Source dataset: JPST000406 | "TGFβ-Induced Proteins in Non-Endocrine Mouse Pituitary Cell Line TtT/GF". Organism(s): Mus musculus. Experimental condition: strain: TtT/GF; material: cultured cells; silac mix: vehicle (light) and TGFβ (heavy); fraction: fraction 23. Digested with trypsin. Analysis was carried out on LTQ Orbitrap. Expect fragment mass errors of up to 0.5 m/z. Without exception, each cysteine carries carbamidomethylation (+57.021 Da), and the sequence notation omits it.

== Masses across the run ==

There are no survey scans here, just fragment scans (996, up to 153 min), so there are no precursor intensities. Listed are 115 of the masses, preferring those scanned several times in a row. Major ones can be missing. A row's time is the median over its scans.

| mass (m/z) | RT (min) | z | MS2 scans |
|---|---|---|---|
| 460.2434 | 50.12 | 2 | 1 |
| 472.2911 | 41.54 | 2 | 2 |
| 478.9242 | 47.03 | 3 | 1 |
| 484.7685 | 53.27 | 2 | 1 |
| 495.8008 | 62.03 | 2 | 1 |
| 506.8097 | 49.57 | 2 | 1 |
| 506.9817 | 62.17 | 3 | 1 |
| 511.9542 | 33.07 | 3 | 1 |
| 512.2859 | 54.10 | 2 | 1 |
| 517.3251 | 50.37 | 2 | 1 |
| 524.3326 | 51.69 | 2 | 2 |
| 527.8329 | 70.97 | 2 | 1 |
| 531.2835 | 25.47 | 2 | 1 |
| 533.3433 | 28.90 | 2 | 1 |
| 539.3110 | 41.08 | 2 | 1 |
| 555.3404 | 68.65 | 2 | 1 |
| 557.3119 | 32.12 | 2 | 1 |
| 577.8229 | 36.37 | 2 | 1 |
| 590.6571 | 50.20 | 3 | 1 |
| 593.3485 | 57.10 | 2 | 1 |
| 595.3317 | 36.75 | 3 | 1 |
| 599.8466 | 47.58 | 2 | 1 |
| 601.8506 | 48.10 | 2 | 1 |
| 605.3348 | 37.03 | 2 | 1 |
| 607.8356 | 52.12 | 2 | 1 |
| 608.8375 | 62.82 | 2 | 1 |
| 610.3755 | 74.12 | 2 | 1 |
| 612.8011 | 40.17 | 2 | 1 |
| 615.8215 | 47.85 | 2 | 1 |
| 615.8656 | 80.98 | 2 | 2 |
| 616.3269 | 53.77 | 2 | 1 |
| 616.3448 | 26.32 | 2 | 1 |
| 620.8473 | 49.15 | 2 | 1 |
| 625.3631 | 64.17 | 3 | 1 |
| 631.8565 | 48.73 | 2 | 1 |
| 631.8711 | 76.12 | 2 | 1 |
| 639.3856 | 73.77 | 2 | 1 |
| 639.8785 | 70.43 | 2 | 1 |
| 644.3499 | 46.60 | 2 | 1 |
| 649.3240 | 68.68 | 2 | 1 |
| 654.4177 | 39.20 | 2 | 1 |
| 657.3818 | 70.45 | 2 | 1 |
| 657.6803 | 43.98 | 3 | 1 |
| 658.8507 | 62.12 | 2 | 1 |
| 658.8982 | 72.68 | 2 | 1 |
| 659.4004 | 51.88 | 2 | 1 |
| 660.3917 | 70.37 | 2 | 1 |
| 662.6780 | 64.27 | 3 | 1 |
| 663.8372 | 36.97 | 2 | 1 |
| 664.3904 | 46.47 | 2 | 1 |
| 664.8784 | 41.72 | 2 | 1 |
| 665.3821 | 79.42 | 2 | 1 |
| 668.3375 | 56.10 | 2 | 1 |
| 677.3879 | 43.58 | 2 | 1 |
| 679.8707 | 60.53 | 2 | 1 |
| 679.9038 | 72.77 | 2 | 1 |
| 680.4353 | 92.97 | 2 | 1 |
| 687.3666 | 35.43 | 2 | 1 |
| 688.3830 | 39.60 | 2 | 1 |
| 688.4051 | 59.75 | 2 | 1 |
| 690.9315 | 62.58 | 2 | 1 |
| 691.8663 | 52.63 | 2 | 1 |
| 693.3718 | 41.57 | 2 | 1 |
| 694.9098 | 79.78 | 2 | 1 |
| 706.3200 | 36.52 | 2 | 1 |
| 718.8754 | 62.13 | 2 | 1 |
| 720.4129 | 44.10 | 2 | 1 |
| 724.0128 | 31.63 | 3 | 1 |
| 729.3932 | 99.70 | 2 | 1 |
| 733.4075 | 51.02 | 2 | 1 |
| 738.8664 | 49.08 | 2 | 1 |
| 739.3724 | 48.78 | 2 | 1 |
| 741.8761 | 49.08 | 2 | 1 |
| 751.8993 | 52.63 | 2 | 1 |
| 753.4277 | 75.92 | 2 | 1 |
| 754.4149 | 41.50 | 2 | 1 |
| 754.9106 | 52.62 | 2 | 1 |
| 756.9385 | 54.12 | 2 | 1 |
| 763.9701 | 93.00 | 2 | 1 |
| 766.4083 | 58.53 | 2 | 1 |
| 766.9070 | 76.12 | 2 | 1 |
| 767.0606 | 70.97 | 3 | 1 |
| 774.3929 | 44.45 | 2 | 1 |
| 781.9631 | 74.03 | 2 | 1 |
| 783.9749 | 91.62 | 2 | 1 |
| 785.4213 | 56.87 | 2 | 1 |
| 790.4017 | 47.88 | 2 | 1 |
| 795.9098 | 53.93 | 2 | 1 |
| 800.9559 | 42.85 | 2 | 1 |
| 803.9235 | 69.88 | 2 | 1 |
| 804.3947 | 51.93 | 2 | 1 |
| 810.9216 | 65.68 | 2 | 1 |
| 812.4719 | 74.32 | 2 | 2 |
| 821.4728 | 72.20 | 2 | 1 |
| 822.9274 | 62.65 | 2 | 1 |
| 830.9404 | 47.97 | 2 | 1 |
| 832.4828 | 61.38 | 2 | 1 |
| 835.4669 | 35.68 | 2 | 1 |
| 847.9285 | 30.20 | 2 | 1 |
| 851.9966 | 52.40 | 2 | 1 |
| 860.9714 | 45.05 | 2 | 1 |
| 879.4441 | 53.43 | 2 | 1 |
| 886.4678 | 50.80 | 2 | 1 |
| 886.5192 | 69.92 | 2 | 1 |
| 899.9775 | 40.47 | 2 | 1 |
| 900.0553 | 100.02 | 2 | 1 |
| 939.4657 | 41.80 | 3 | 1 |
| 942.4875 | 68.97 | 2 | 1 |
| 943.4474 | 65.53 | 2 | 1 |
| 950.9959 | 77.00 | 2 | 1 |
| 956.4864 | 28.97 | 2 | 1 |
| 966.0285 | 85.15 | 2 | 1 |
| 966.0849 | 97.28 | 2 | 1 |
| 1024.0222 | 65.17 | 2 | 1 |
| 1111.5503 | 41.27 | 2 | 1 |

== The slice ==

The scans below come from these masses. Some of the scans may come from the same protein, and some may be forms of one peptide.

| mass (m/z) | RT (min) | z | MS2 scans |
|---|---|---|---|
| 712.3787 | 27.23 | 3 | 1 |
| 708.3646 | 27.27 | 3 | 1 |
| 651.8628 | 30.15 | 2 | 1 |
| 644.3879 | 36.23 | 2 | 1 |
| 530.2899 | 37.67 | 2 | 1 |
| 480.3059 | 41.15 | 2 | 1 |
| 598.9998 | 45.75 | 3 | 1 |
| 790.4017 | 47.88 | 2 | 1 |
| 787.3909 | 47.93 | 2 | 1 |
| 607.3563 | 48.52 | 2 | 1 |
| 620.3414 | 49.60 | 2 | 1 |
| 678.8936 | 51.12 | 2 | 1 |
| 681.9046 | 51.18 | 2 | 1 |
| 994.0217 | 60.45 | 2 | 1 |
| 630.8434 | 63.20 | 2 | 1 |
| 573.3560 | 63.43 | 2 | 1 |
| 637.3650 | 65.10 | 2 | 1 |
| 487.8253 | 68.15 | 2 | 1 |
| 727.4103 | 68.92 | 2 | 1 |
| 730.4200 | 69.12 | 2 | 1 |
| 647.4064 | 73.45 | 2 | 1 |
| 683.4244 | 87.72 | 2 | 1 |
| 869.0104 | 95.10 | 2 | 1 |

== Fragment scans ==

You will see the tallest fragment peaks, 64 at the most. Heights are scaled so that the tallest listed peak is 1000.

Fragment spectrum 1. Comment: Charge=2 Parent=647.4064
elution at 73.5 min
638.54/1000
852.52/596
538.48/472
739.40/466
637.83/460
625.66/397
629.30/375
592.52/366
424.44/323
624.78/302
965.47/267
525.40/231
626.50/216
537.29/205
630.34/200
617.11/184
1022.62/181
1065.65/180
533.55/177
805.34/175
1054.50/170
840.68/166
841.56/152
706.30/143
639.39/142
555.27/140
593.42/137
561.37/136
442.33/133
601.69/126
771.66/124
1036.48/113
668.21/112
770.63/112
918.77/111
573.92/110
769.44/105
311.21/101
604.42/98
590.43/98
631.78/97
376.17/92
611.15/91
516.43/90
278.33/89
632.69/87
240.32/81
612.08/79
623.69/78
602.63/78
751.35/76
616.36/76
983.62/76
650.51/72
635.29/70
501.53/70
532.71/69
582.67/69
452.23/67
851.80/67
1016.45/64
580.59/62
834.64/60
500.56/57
Annotation: 240.32 = y2 | 311.21 = y3 | 424.44 = y4 | 525.40 = y5 | 739.40 = y7 | 852.52 = y8 | 1022.62 = y10 | 561.37 = y11++ | 442.33 = b5 | 555.27 = b6 | 668.21 = b7 | 769.44 = b8 | 983.62 = b10 | 1054.50 = b11 | 834.64 = y8-H2O | 537.29 = b6-H2O | 650.51 = b7-H2O | 751.35 = b8-H2O | 1036.48 = b11-H2O | 965.47 = y9 or b10-H2O | 638.54 = parent-H2O++
Interpretation: ATVGILITTIASK[Label:13C(6)] (99%)
Source protein: Transportin-1 (Tnpo1, Q8BFY9)

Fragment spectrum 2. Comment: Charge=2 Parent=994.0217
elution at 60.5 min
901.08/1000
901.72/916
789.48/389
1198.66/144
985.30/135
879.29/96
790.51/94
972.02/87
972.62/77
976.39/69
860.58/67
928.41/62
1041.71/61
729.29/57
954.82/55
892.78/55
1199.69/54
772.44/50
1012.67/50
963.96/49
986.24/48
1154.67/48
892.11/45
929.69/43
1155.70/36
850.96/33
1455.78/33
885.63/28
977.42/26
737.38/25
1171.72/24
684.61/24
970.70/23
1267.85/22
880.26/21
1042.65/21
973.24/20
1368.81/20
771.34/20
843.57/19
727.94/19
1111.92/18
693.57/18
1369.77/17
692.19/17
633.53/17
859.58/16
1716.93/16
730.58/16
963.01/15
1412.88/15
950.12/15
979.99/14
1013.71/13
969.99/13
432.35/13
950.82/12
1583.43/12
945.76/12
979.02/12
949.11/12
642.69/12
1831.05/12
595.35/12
Annotation: 595.35 = y4 | 789.48 = y6 | 1171.72 = y9 | 901.08 = y15++ | 929.69 = b9 | 1198.66 = b11 | 772.44 = y6-NH3 | 928.41 = y7-NH3 | 1041.71 = y8-NH3 | 1154.67 = y9-NH3 | 1368.81 = y11-NH3 | 684.61 = y11-H2O++ | 1455.78 = y12-NH3 | 892.11 = y15-H2O++ | 985.30 = parent-H2O++ | 790.51 = y6 M+1 | 1155.70 = y9-NH3 M+1 | 1199.69 = b11 M+1 | 1369.77 = y11-NH3 M+1
Interpretation: ADTVQSTILLRPPYCPR (99%)
Source protein: Peptidyl-prolyl cis-trans isomerase FKBP10 (Fkbp10, Q61576)

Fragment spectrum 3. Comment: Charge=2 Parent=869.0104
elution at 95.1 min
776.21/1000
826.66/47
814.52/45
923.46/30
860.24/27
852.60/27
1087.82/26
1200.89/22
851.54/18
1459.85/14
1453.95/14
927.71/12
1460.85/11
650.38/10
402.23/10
Annotation: 814.52 = y7 | 1087.82 = y9 | 1200.89 = y10 | 1453.95 = y13 | 776.21 = y14++ | 650.38 = b7 | 923.46 = b9 | 1459.85 = b14 | 860.24 = parent-H2O++ | 1460.85 = b14 M+1
Interpretation: VSPPGVLCLPVLNIPR[Label:13C(6)] (90%)
Source protein: Protein prune homolog 2 (Prune2, Q52KR3)

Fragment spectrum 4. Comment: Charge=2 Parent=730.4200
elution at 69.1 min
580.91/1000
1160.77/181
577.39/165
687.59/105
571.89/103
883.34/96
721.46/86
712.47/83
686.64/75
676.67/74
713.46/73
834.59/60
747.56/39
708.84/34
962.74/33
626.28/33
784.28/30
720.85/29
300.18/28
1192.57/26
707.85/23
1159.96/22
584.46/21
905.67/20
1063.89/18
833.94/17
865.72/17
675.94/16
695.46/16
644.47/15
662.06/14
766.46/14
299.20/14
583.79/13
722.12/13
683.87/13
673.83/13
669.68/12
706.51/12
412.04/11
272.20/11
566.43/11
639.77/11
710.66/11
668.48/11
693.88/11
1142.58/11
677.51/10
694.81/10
Annotation: 577.39 = y5 | 676.67 = y6 | 747.56 = y7 | 834.59 = y8 | 1160.77 = y12 | 580.91 = y12++ | 300.18 = b2 | 626.28 = b6 | 784.28 = b8 | 883.34 = b9 | 1192.57 = b12 | 571.89 = y12-H2O++ | 721.46 = parent-H2O++ | 677.51 = y6 M+1
Interpretation: LWPTGASAVPLVSR[Label:13C(6)] (99%)
Source protein: Receptor-interacting serine/threonine-protein kinase 3 (Ripk3, Q9QZL0)

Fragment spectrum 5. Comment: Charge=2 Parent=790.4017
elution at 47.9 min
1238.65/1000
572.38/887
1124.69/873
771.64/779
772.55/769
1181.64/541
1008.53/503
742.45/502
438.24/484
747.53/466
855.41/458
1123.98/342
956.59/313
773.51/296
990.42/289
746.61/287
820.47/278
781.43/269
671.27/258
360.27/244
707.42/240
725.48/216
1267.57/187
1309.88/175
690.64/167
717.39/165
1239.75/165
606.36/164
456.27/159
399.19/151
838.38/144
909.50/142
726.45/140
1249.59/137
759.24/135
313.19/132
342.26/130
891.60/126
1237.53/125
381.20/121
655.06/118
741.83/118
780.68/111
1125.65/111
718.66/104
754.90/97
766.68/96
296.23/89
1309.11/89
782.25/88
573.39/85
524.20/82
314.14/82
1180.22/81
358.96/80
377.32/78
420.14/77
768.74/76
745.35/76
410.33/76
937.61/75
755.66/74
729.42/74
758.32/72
Annotation: 313.19 = y2 | 572.38 = y4 | 671.27 = y5 | 742.45 = y6 | 855.41 = y7 | 956.59 = y8 | 1124.69 = y10 | 1181.64 = y11 | 1238.65 = y12 | 1309.88 = y13 | 754.90 = y16++ | 342.26 = b5 | 399.19 = b6 | 456.27 = b7 | 725.48 = b10 | 909.50 = b12 | 1008.53 = b13 | 1267.57 = b15 | 296.23 = y2-NH3 | 381.20 = b6-H2O | 438.24 = b7-H2O | 606.36 = b9-H2O | 707.42 = b10-H2O | 820.47 = b11-H2O | 891.60 = b12-H2O | 1249.59 = b15-H2O | 838.38 = b11 or y7-NH3 | 781.43 = parent-H2O++ | 573.39 = y4 M+1 | 1125.65 = y10 M+1 | 1239.75 = y12 M+1
Interpretation: AGAAAGGPATLAVCVCK[Label:13C(6)] (99%)
Source protein: Insulin-like growth factor-binding protein 7 (Igfbp7, Q61581)

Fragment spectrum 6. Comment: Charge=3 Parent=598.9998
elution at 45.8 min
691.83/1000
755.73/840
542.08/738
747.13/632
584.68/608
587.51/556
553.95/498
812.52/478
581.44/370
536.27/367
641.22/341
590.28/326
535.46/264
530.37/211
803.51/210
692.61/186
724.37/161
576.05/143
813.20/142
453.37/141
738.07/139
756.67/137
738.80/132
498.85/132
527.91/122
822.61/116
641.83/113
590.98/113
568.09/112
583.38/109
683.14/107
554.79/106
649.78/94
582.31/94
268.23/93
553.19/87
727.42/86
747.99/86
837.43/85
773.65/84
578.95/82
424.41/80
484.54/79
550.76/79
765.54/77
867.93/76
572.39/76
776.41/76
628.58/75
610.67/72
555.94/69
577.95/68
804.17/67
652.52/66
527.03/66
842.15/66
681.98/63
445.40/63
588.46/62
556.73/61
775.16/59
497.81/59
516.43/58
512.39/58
Annotation: 812.52 = y8 | 527.91 = y10++ | 584.68 = y11++ | 641.22 = y12++ | 691.83 = y13++ | 755.73 = y14++ | 542.08 = y15+++ | 536.27 = b10++ | 765.54 = b15++ | 268.23 = b3-H2O | 724.37 = b7-NH3
Interpretation: ATIQTLLNQSHHGAGIK[Label:13C(6)] (99%)
Source protein: Conserved oligomeric Golgi complex subunit 1 (Cog1, Q9Z160)

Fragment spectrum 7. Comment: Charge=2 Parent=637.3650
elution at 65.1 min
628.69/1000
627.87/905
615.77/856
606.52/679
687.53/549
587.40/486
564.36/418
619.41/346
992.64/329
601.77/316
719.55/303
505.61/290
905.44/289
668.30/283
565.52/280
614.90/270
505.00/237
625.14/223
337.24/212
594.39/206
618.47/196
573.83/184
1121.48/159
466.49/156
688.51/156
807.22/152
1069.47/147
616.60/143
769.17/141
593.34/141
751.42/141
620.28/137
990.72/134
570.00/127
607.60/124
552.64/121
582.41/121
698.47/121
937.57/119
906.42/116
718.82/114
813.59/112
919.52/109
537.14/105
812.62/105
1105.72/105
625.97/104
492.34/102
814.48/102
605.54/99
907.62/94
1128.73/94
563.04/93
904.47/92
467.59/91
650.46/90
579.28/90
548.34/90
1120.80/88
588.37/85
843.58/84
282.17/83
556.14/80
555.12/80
Annotation: 337.24 = y3 | 606.52 = y6 | 719.55 = y7 | 905.44 = y8 | 992.64 = y9 | 1105.72 = y10 | 601.77 = y11++ | 282.17 = b3 | 555.12 = b5 | 668.30 = b6 | 937.57 = b9 | 1121.48 = b11 | 650.46 = b6-H2O | 751.42 = b7-H2O | 919.52 = b9-H2O | 628.69 = parent-H2O++ | 607.60 = y6 M+1 | 906.42 = y8 M+1
Interpretation: APLSWLTPAPSK[Label:13C(6)] (99%)
Source protein: Interferon-stimulated 20 kDa exonuclease-like 2 (Isg20l2, Q3U1G5)

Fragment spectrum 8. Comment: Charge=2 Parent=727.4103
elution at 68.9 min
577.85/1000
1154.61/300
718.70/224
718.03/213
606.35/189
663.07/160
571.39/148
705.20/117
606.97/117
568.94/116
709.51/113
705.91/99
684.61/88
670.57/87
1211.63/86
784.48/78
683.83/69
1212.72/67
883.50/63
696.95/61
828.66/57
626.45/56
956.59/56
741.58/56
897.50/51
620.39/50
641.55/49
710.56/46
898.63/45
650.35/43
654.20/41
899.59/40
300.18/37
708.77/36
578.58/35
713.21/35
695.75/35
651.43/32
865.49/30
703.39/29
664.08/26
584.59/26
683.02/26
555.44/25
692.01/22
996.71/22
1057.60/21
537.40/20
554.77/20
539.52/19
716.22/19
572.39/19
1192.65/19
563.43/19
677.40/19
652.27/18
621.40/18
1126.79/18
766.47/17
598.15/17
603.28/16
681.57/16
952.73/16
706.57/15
Against scan 4, the neutral mass is about 6.02 Da lighter. Shared peaks include that scan's b2, b6, b8 and b9. Shifted by that mass: that scan's y5 to 571.39, y6 to 670.57, y7 to 741.58, y8 to 828.66, y12 to 1154.61.
Annotation: 571.39 = y5 | 670.57 = y6 | 741.58 = y7 | 828.66 = y8 | 956.59 = y10 | 1057.60 = y11 | 1154.61 = y12 | 577.85 = y12++ | 300.18 = b2 | 555.44 = b5 | 626.45 = b6 | 784.48 = b8 | 883.50 = b9 | 568.94 = y12-H2O++ | 537.40 = b5-H2O | 766.47 = b8-H2O | 865.49 = b9-H2O | 718.70 = parent-H2O++ | 572.39 = y5 M+1
Interpretation: LWPTGASAVPLVSR (99%)
Source protein: Receptor-interacting serine/threonine-protein kinase 3 (Ripk3, Q9QZL0)

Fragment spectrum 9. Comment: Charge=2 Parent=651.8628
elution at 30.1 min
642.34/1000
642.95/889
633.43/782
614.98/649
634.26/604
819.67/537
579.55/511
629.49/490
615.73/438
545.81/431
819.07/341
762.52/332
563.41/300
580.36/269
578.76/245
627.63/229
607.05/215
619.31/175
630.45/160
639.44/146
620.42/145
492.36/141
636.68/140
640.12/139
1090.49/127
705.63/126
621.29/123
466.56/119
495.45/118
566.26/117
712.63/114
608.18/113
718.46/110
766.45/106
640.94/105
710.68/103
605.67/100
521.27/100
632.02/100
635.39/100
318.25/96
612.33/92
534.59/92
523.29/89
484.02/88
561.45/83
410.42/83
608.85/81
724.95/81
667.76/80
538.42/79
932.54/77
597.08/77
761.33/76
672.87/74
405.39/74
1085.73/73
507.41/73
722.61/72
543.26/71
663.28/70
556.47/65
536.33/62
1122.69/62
Annotation: 318.25 = y2 | 405.39 = y3 | 492.36 = y4 | 563.41 = y5 | 705.63 = y7 | 762.52 = y8 | 819.67 = y9 | 410.42 = y9++ | 932.54 = y10 | 495.45 = y11++ | 1090.49 = y12 | 545.81 = y12++ | 1122.69 = b13 | 523.29 = b6-H2O | 722.61 = b9-H2O | 642.95 = parent-H2O++
Interpretation: VLTGLGGAAASSHR[Label:13C(6)] (99%)
Source protein: HEAT repeat-containing protein 5B (Heatr5b, Q8C547)

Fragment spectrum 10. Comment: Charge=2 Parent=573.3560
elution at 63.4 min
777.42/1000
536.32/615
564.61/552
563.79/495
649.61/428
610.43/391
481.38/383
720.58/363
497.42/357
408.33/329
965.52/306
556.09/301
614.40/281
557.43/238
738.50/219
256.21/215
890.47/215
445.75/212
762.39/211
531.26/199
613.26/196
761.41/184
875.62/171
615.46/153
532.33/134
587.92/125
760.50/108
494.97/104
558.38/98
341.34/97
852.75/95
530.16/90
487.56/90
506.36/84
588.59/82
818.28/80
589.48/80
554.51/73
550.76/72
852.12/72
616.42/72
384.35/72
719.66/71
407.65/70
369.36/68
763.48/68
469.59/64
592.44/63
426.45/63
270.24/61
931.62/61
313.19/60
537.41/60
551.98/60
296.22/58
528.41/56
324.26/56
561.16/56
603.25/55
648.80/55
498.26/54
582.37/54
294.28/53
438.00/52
Annotation: 294.28 = y2 | 408.33 = y3 | 536.32 = y4 | 649.61 = y5 | 720.58 = y6 | 777.42 = y7 | 890.47 = y8 | 445.75 = y8++ | 481.38 = y9++ | 256.21 = b3 | 369.36 = b4 | 426.45 = b5 | 497.42 = b6 | 610.43 = b7 | 738.50 = b8 | 852.75 = b9 | 965.52 = b10 | 760.50 = y7-NH3 | 592.44 = b7-H2O | 341.34 = a4 | 564.61 = parent-H2O++ | 498.26 = b6 M+1 | 537.41 = y4 M+1
Interpretation: ALALGALQNIR[Label:13C(6)] (99%)
Source protein: Collagen alpha-1(XII) chain (Col12a1, Q60847)

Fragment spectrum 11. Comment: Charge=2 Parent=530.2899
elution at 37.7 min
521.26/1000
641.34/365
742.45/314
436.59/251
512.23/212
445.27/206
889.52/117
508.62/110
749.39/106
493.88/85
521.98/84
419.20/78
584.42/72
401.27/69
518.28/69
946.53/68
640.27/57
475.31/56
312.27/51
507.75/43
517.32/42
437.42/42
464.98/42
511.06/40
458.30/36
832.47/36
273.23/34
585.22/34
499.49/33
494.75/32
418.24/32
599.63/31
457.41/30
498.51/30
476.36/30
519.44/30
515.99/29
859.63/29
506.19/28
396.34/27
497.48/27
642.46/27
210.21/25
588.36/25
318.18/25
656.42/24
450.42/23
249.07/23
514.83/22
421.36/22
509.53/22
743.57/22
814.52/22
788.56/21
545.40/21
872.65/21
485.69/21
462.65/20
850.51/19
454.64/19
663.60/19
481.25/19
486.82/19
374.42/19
Annotation: 210.21 = y2 | 396.34 = y4 | 584.42 = y6 | 641.34 = y7 | 742.45 = y8 | 889.52 = y9 | 445.27 = y9++ | 946.53 = y10 | 318.18 = b3 | 419.20 = b4 | 850.51 = b9 | 401.27 = b4-H2O | 458.30 = b5-H2O | 545.40 = b6-H2O | 832.47 = b9-H2O | 521.26 = parent-H2O++ | 585.22 = y6 M+1 | 642.46 = y7 M+1 | 743.57 = y8 M+1
Interpretation: LGFTGSTSVGK[Label:13C(6)] (99%)
Source protein: Mitochondrial 10-formyltetrahydrofolate dehydrogenase (Aldh1l2, Q8K009)

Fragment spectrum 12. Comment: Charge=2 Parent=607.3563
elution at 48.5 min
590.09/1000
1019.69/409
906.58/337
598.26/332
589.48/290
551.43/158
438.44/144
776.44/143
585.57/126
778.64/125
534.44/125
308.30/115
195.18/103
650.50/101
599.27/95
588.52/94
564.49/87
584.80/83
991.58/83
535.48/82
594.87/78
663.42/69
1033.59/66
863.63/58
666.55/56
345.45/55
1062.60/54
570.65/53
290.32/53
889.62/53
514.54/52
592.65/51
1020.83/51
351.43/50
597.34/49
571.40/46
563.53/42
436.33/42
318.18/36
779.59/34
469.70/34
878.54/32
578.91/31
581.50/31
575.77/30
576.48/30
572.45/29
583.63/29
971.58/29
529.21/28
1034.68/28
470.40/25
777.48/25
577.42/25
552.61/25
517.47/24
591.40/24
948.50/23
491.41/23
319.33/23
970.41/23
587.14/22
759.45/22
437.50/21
Annotation: 351.43 = y3 | 438.44 = y4 | 551.43 = y5 | 650.50 = y6 | 778.64 = y7 | 906.58 = y8 | 1019.69 = y9 | 195.18 = b2 | 308.30 = b3 | 436.33 = b4 | 564.49 = b5 | 663.42 = b6 | 776.44 = b7 | 863.63 = b8 | 1033.59 = b10 | 534.44 = y5-NH3 | 889.62 = y8-NH3 | 290.32 = b3-H2O | 759.45 = b7-NH3 | 598.26 = parent-H2O++ | 552.61 = y5 M+1 | 777.48 = b7 M+1 | 779.59 = y7 M+1 | 1020.83 = y9 M+1 | 1034.68 = b10 M+1
Interpretation: GHLQQVLSGLR[Label:13C(6)] (99%)
Source protein: Tubulin-specific chaperone D (Tbcd, Q8BYA0)

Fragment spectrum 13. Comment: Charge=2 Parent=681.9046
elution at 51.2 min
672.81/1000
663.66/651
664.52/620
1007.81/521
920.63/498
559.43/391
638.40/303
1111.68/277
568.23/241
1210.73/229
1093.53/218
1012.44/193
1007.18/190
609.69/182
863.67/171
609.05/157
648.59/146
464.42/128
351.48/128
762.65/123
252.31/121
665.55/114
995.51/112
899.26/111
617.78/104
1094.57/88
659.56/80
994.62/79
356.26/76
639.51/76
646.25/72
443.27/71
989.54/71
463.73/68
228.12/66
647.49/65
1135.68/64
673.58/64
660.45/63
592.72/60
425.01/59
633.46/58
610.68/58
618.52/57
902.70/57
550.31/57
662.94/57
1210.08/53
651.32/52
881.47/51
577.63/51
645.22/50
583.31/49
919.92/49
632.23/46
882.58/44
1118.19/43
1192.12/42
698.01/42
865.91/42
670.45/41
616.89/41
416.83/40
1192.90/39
Annotation: 252.31 = y2 | 351.48 = y3 | 464.42 = y4 | 577.63 = y5 | 648.59 = y6 | 762.65 = y7 | 863.67 = y8 | 920.63 = y9 | 1007.81 = y10 | 1135.68 = y11 | 228.12 = b3 | 356.26 = b4 | 443.27 = b5 | 1012.44 = b11 | 1111.68 = b12 | 1210.73 = b13 | 559.43 = y5-H2O | 902.70 = y9-H2O | 989.54 = y10-H2O | 609.05 = y12-H2O++ | 583.31 = b7-H2O | 881.47 = b10-H2O | 994.62 = b11-H2O | 995.51 = b11-NH3 | 1093.53 = b12-H2O | 672.81 = parent-H2O++ | 1094.57 = b12-H2O M+1
Interpretation: AGVQSGTNALLVVK[Label:13C(6)] (99%)
Source protein: RNA polymerase II-associated factor 1 homolog (Paf1, Q8K2T8)

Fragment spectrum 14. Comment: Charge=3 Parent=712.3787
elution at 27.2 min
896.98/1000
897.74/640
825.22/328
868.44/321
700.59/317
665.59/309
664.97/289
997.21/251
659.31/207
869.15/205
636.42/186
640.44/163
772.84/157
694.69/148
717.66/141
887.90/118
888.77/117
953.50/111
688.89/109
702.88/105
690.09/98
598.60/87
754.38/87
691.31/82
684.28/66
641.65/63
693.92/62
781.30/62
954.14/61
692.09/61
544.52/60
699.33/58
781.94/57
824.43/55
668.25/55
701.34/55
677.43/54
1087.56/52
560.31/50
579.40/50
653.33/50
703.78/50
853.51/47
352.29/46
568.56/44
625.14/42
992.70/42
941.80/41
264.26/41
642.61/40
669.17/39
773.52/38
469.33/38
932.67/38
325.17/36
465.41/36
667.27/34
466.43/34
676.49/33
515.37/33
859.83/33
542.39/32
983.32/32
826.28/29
Annotation: 754.38 = y8 | 853.51 = y9 | 1087.56 = y11 | 717.66 = y14++ | 825.22 = y16++ | 868.44 = y17++ | 896.98 = y18++ | 953.50 = y19++ | 636.42 = y19+++ | 997.21 = y20++ | 688.89 = y21+++ | 887.90 = y18-H2O++ | 469.33 = b6-H2O | 684.28 = b8-H2O | 598.60 = y18+++ or b19-H2O+++
Interpretation: AASLGSSQPSR[Label:13C(6)]PHVGEAATATK[Label:13C(6)] (99%)
Source protein: Calpastatin (Cast, P51125)

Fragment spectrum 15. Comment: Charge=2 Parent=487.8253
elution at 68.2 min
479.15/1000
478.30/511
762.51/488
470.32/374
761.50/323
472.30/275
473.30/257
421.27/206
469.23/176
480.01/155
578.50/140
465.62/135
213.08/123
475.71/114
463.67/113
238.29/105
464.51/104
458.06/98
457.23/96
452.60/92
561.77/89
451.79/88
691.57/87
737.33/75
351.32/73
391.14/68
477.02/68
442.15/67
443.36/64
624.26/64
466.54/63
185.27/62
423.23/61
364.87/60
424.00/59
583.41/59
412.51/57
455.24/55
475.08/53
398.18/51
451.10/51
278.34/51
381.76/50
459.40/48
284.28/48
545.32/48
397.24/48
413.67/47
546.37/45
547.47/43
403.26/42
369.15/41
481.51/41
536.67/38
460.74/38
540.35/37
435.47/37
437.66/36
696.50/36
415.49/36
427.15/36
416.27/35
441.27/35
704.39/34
Annotation: 238.29 = y2 | 351.32 = y3 | 578.50 = y5 | 691.57 = y6 | 762.51 = y7 | 213.08 = b2 | 284.28 = b3 | 397.24 = b4 | 185.27 = a2 | 479.15 = parent-H2O++
Interpretation: VLAINILGR[Label:13C(6)] (99%)
Source protein: AP-1 complex subunit gamma-1 (Ap1g1, P22892)

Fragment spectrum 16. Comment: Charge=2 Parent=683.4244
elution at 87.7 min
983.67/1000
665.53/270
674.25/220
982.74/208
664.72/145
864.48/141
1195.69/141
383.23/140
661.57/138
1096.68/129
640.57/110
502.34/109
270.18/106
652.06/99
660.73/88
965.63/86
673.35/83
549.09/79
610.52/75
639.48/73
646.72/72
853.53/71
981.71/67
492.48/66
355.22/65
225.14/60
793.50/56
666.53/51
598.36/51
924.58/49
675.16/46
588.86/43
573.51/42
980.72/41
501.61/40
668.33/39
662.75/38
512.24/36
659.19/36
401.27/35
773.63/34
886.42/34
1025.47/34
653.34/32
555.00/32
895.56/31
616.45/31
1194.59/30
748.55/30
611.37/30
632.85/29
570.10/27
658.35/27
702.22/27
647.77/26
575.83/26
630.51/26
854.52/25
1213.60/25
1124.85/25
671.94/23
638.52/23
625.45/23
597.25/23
Annotation: 401.27 = y3 | 502.34 = y4 | 983.67 = y9 | 1096.68 = y10 | 598.36 = y11++ | 270.18 = b3 | 383.23 = b4 | 793.50 = b8 | 864.48 = b9 | 965.63 = b10 | 1213.60 = b12 | 668.33 = y6-H2O | 355.22 = a4 | 1195.69 = y11 or b12-H2O | 674.25 = parent-H2O++
Interpretation: AVVLPISLATTFK[Label:13C(6)] (99%)
Source protein: Cystathionine gamma-lyase (Cth, Q8VCN5)

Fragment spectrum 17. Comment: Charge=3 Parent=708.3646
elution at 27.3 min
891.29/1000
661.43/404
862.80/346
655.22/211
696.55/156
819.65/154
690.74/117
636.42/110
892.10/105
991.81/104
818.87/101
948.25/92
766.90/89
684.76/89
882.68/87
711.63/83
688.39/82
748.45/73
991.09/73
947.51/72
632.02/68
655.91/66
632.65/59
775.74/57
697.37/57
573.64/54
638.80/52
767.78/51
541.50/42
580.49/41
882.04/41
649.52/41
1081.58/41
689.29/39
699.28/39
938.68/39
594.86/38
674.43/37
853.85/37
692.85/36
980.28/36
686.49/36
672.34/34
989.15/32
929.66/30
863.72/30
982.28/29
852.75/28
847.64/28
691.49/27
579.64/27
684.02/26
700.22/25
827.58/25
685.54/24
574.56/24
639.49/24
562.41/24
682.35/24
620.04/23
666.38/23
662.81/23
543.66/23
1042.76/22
Relative to scan 14, the neutral mass is about 12.04 Da lighter. Moved by the same mass, divided by the ion's charge: that scan's y14++ to 711.63, y16++ to 818.87, y17++ to 862.80, y18++ to 891.29, y21+++ to 684.76.
Annotation: 562.41 = y6 | 748.45 = y8 | 1081.58 = y11 | 711.63 = y14++ | 818.87 = y16++ | 862.80 = y17++ | 891.29 = y18++ | 661.43 = y20+++ | 684.76 = y21+++ | 688.39 = b14++ | 766.90 = y15-NH3++ or y15-H2O++
Interpretation: AASLGSSQPSRPHVGEAATATK (99%)
Source protein: Calpastatin (Cast, P51125)

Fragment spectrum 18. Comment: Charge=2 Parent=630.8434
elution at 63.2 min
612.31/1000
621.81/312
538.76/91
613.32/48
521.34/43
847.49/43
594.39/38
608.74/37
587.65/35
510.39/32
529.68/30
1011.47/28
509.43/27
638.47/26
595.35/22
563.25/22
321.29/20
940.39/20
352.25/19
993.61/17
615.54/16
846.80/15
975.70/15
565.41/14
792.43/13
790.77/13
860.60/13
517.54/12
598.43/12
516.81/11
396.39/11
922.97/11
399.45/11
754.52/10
Annotation: 321.29 = y3 | 847.49 = y7 | 538.76 = y9++ | 1011.47 = b9 | 621.81 = parent-H2O++
Interpretation: ALTQGPWWAPK[Label:13C(6)] (99%)
Source protein: 1-phosphatidylinositol 4,5-bisphosphate phosphodiesterase delta-1 (Plcd1, Q8R3B1)

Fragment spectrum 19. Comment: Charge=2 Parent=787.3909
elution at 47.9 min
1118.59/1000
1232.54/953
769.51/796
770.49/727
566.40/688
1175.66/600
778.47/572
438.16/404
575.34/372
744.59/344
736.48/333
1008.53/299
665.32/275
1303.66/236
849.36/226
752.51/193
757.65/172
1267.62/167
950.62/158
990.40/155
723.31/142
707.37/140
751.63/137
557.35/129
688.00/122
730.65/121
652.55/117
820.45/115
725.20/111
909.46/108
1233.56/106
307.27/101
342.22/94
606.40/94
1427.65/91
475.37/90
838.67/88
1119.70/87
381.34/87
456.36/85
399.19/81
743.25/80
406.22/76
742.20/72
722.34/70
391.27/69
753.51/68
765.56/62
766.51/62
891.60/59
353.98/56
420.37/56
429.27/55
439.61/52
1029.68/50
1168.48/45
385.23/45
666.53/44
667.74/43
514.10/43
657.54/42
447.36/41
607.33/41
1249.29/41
Relative to scan 5, this peptide measures about 6.02 Da lighter. Shared peaks include that scan's b5, b6, b7, b10, b12, b13 and b15. Moved by the same mass: that scan's y2 to 307.27, y4 to 566.40, y5 to 665.32, y6 to 736.48, y7 to 849.36.
Annotation: 307.27 = y2 | 406.22 = y3 | 566.40 = y4 | 665.32 = y5 | 736.48 = y6 | 849.36 = y7 | 950.62 = y8 | 1118.59 = y10 | 1175.66 = y11 | 1232.54 = y12 | 1303.66 = y13 | 652.55 = y13++ | 688.00 = y14++ | 723.31 = y15++ | 342.22 = b5 | 399.19 = b6 | 456.36 = b7 | 725.20 = b10 | 838.67 = b11 | 909.46 = b12 | 1008.53 = b13 | 1168.48 = b14 | 1267.62 = b15 | 1427.65 = b16 | 381.34 = b6-H2O | 438.16 = b7-H2O | 606.40 = b9-H2O | 707.37 = b10-H2O | 820.45 = b11-H2O | 891.60 = b12-H2O | 778.47 = parent-H2O++ | 607.33 = b9-H2O M+1 | 1119.70 = y10 M+1 | 1233.56 = y12 M+1
Interpretation: AGAAAGGPATLAVCVCK (99%)
Source protein: Insulin-like growth factor-binding protein 7 (Igfbp7, Q61581)

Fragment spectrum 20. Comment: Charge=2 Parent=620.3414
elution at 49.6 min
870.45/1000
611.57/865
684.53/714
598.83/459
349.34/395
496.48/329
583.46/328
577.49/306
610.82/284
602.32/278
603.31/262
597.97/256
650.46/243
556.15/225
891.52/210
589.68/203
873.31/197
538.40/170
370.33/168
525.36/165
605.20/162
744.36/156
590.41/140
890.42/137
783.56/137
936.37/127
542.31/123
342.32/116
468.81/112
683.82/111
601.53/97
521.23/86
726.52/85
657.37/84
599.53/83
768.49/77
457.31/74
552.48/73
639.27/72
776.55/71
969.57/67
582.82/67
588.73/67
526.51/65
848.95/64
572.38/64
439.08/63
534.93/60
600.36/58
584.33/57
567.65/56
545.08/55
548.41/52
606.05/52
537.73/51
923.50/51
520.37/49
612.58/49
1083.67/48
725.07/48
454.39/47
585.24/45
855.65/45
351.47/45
Annotation: 349.34 = y3 | 496.48 = y4 | 583.46 = y5 | 684.53 = y6 | 783.56 = y7 | 870.45 = y8 | 969.57 = y9 | 1083.67 = y11 | 542.31 = y11++ | 370.33 = b5 | 457.31 = b6 | 657.37 = b8 | 744.36 = b9 | 891.52 = b10 | 538.40 = b7-H2O | 726.52 = b9-H2O | 342.32 = a5 | 611.57 = parent-H2O++ | 584.33 = y5 M+1
Interpretation: GVGGVSVTSFPAR[Label:13C(6)] (99%)
Source protein: NIF3-like protein 1 (Nif3l1, Q9EQ80)

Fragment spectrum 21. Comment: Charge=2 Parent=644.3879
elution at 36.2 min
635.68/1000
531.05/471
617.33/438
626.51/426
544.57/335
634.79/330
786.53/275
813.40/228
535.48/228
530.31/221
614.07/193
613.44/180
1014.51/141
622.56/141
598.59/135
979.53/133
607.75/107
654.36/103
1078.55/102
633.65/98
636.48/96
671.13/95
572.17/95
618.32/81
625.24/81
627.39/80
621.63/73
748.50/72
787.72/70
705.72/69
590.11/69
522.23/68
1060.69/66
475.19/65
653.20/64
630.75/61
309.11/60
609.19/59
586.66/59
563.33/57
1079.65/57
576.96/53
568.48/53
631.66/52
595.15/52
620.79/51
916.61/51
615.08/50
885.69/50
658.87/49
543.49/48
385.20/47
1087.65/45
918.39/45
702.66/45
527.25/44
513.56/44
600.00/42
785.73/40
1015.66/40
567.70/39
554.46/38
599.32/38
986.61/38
Annotation: 309.11 = y3 | 535.48 = y5 | 786.53 = y7 | 885.69 = y8 | 986.61 = y9 | 1087.65 = y10 | 544.57 = y10++ | 979.53 = b9 | 1078.55 = b10 | 385.20 = b4-H2O | 1060.69 = b10-H2O | 635.68 = parent-H2O++ | 787.72 = y7 M+1 | 1079.65 = b10 M+1
Interpretation: VTTTVHNIIVGK[Label:13C(6)] (99%)
Source protein: Oxysterol-binding protein 1 (Osbp, Q3B7Z2)

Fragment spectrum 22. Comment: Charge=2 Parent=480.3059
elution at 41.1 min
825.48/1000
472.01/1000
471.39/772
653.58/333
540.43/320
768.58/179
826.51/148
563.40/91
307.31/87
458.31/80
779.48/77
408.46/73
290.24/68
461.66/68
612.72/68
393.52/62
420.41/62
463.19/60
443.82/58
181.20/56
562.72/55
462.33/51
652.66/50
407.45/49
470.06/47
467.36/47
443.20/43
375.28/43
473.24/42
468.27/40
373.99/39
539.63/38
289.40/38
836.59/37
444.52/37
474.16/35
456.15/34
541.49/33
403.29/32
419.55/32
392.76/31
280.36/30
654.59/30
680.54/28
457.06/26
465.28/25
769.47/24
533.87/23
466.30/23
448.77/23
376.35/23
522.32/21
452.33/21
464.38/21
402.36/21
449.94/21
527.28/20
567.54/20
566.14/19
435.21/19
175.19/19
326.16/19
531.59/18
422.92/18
Annotation: 181.20 = y1 | 280.36 = y2 | 393.52 = y3 | 540.43 = y4 | 653.58 = y5 | 768.58 = y6 | 825.48 = y7 | 307.31 = b3 | 420.41 = b4 | 680.54 = b6 | 779.48 = b7 | 175.19 = b2-NH3 | 290.24 = b3-NH3 | 402.36 = b4-H2O | 403.29 = b4-NH3 | 471.39 = parent-H2O++ | 541.49 = y4 M+1 | 654.59 = y5 M+1 | 769.47 = y6 M+1 | 826.51 = y7 M+1
Interpretation: K[Label:13C(6)]GDIFLVR[Label:13C(6)] (99%)
Source protein: Transitional endoplasmic reticulum ATPase (Vcp, Q01853)

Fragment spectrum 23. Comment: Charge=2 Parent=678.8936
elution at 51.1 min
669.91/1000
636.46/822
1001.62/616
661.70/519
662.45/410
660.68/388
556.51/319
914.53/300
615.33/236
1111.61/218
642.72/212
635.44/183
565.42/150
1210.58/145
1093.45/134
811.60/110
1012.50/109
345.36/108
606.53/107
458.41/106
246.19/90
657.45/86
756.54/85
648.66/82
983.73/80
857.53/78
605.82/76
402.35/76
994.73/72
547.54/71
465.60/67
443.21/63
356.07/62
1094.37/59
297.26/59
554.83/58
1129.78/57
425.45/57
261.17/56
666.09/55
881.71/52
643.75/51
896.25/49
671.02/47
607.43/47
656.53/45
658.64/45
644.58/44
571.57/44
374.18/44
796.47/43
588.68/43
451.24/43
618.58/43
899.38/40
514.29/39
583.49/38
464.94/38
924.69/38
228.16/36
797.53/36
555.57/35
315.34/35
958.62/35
Relative to scan 13, this peptide measures about 6.02 Da lighter. Recurring here: scan 13's b4, b5, b11, b12 and b13. Moved by the same mass: scan 13's y2 to 246.19, y3 to 345.36, y4 to 458.41, y5 to 571.57, y7 to 756.54.
Annotation: 246.19 = y2 | 345.36 = y3 | 458.41 = y4 | 571.57 = y5 | 756.54 = y7 | 857.53 = y8 | 914.53 = y9 | 1001.62 = y10 | 1129.78 = y11 | 565.42 = y11++ | 615.33 = y12++ | 356.07 = b4 | 443.21 = b5 | 899.38 = b10 | 1012.50 = b11 | 1111.61 = b12 | 1210.58 = b13 | 983.73 = y10-H2O | 556.51 = y11-H2O++ | 1093.45 = b12-H2O | 669.91 = parent-H2O++ | 1094.37 = b12-H2O M+1
Interpretation: AGVQSGTNALLVVK (99%)
Source protein: RNA polymerase II-associated factor 1 homolog (Paf1, Q8K2T8)

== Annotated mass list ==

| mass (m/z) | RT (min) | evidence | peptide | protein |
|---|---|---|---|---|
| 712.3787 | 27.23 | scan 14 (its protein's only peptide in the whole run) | AASLGSSQPSR[Label:13C(6)]PHVGEAATATK[Label:13C(6)] | Cast (rests on one peptide) |
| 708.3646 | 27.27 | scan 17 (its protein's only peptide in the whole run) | AASLGSSQPSRPHVGEAATATK | Cast (rests on one peptide) |
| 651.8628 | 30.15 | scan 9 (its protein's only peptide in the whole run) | VLTGLGGAAASSHR[Label:13C(6)] | Heatr5b (rests on one peptide) |
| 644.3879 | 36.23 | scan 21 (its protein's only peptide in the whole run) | VTTTVHNIIVGK[Label:13C(6)] | Osbp (rests on one peptide) |
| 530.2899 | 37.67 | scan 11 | LGFTGSTSVGK[Label:13C(6)] | Aldh1l2 |
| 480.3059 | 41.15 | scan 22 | K[Label:13C(6)]GDIFLVR[Label:13C(6)] | Vcp |
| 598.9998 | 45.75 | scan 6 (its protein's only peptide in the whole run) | ATIQTLLNQSHHGAGIK[Label:13C(6)] | Cog1 (rests on one peptide) |
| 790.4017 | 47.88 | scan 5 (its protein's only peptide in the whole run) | AGAAAGGPATLAVCVCK[Label:13C(6)] | Igfbp7 (rests on one peptide) |
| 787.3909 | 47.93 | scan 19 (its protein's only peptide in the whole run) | AGAAAGGPATLAVCVCK | Igfbp7 (rests on one peptide) |
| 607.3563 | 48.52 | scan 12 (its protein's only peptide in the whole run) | GHLQQVLSGLR[Label:13C(6)] | Tbcd (rests on one peptide) |
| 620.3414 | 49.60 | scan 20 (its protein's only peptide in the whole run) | GVGGVSVTSFPAR[Label:13C(6)] | Nif3l1 (rests on one peptide) |
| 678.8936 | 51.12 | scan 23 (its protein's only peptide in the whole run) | AGVQSGTNALLVVK | Paf1 (rests on one peptide) |
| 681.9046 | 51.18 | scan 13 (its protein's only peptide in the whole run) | AGVQSGTNALLVVK[Label:13C(6)] | Paf1 (rests on one peptide) |
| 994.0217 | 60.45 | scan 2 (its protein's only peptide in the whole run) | ADTVQSTILLRPPYCPR | Fkbp10 (rests on one peptide) |
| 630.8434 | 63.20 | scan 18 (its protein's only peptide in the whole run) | ALTQGPWWAPK[Label:13C(6)] | Plcd1 (rests on one peptide) |
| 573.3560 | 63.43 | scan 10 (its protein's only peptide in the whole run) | ALALGALQNIR[Label:13C(6)] | Col12a1 (rests on one peptide) |
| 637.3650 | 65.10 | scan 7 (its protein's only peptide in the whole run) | APLSWLTPAPSK[Label:13C(6)] | Isg20l2 (rests on one peptide) |
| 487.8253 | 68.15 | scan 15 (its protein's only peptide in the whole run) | VLAINILGR[Label:13C(6)] | Ap1g1 (rests on one peptide) |
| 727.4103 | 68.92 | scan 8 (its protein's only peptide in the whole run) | LWPTGASAVPLVSR | Ripk3 (rests on one peptide) |
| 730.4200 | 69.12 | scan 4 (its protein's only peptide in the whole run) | LWPTGASAVPLVSR[Label:13C(6)] | Ripk3 (rests on one peptide) |
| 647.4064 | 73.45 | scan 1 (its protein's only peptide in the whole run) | ATVGILITTIASK[Label:13C(6)] | Tnpo1 (rests on one peptide) |
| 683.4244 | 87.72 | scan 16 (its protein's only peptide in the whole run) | AVVLPISLATTFK[Label:13C(6)] | Cth (rests on one peptide) |
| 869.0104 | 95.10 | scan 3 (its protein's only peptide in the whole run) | VSPPGVLCLPVLNIPR[Label:13C(6)] | Prune2 (rests on one peptide) |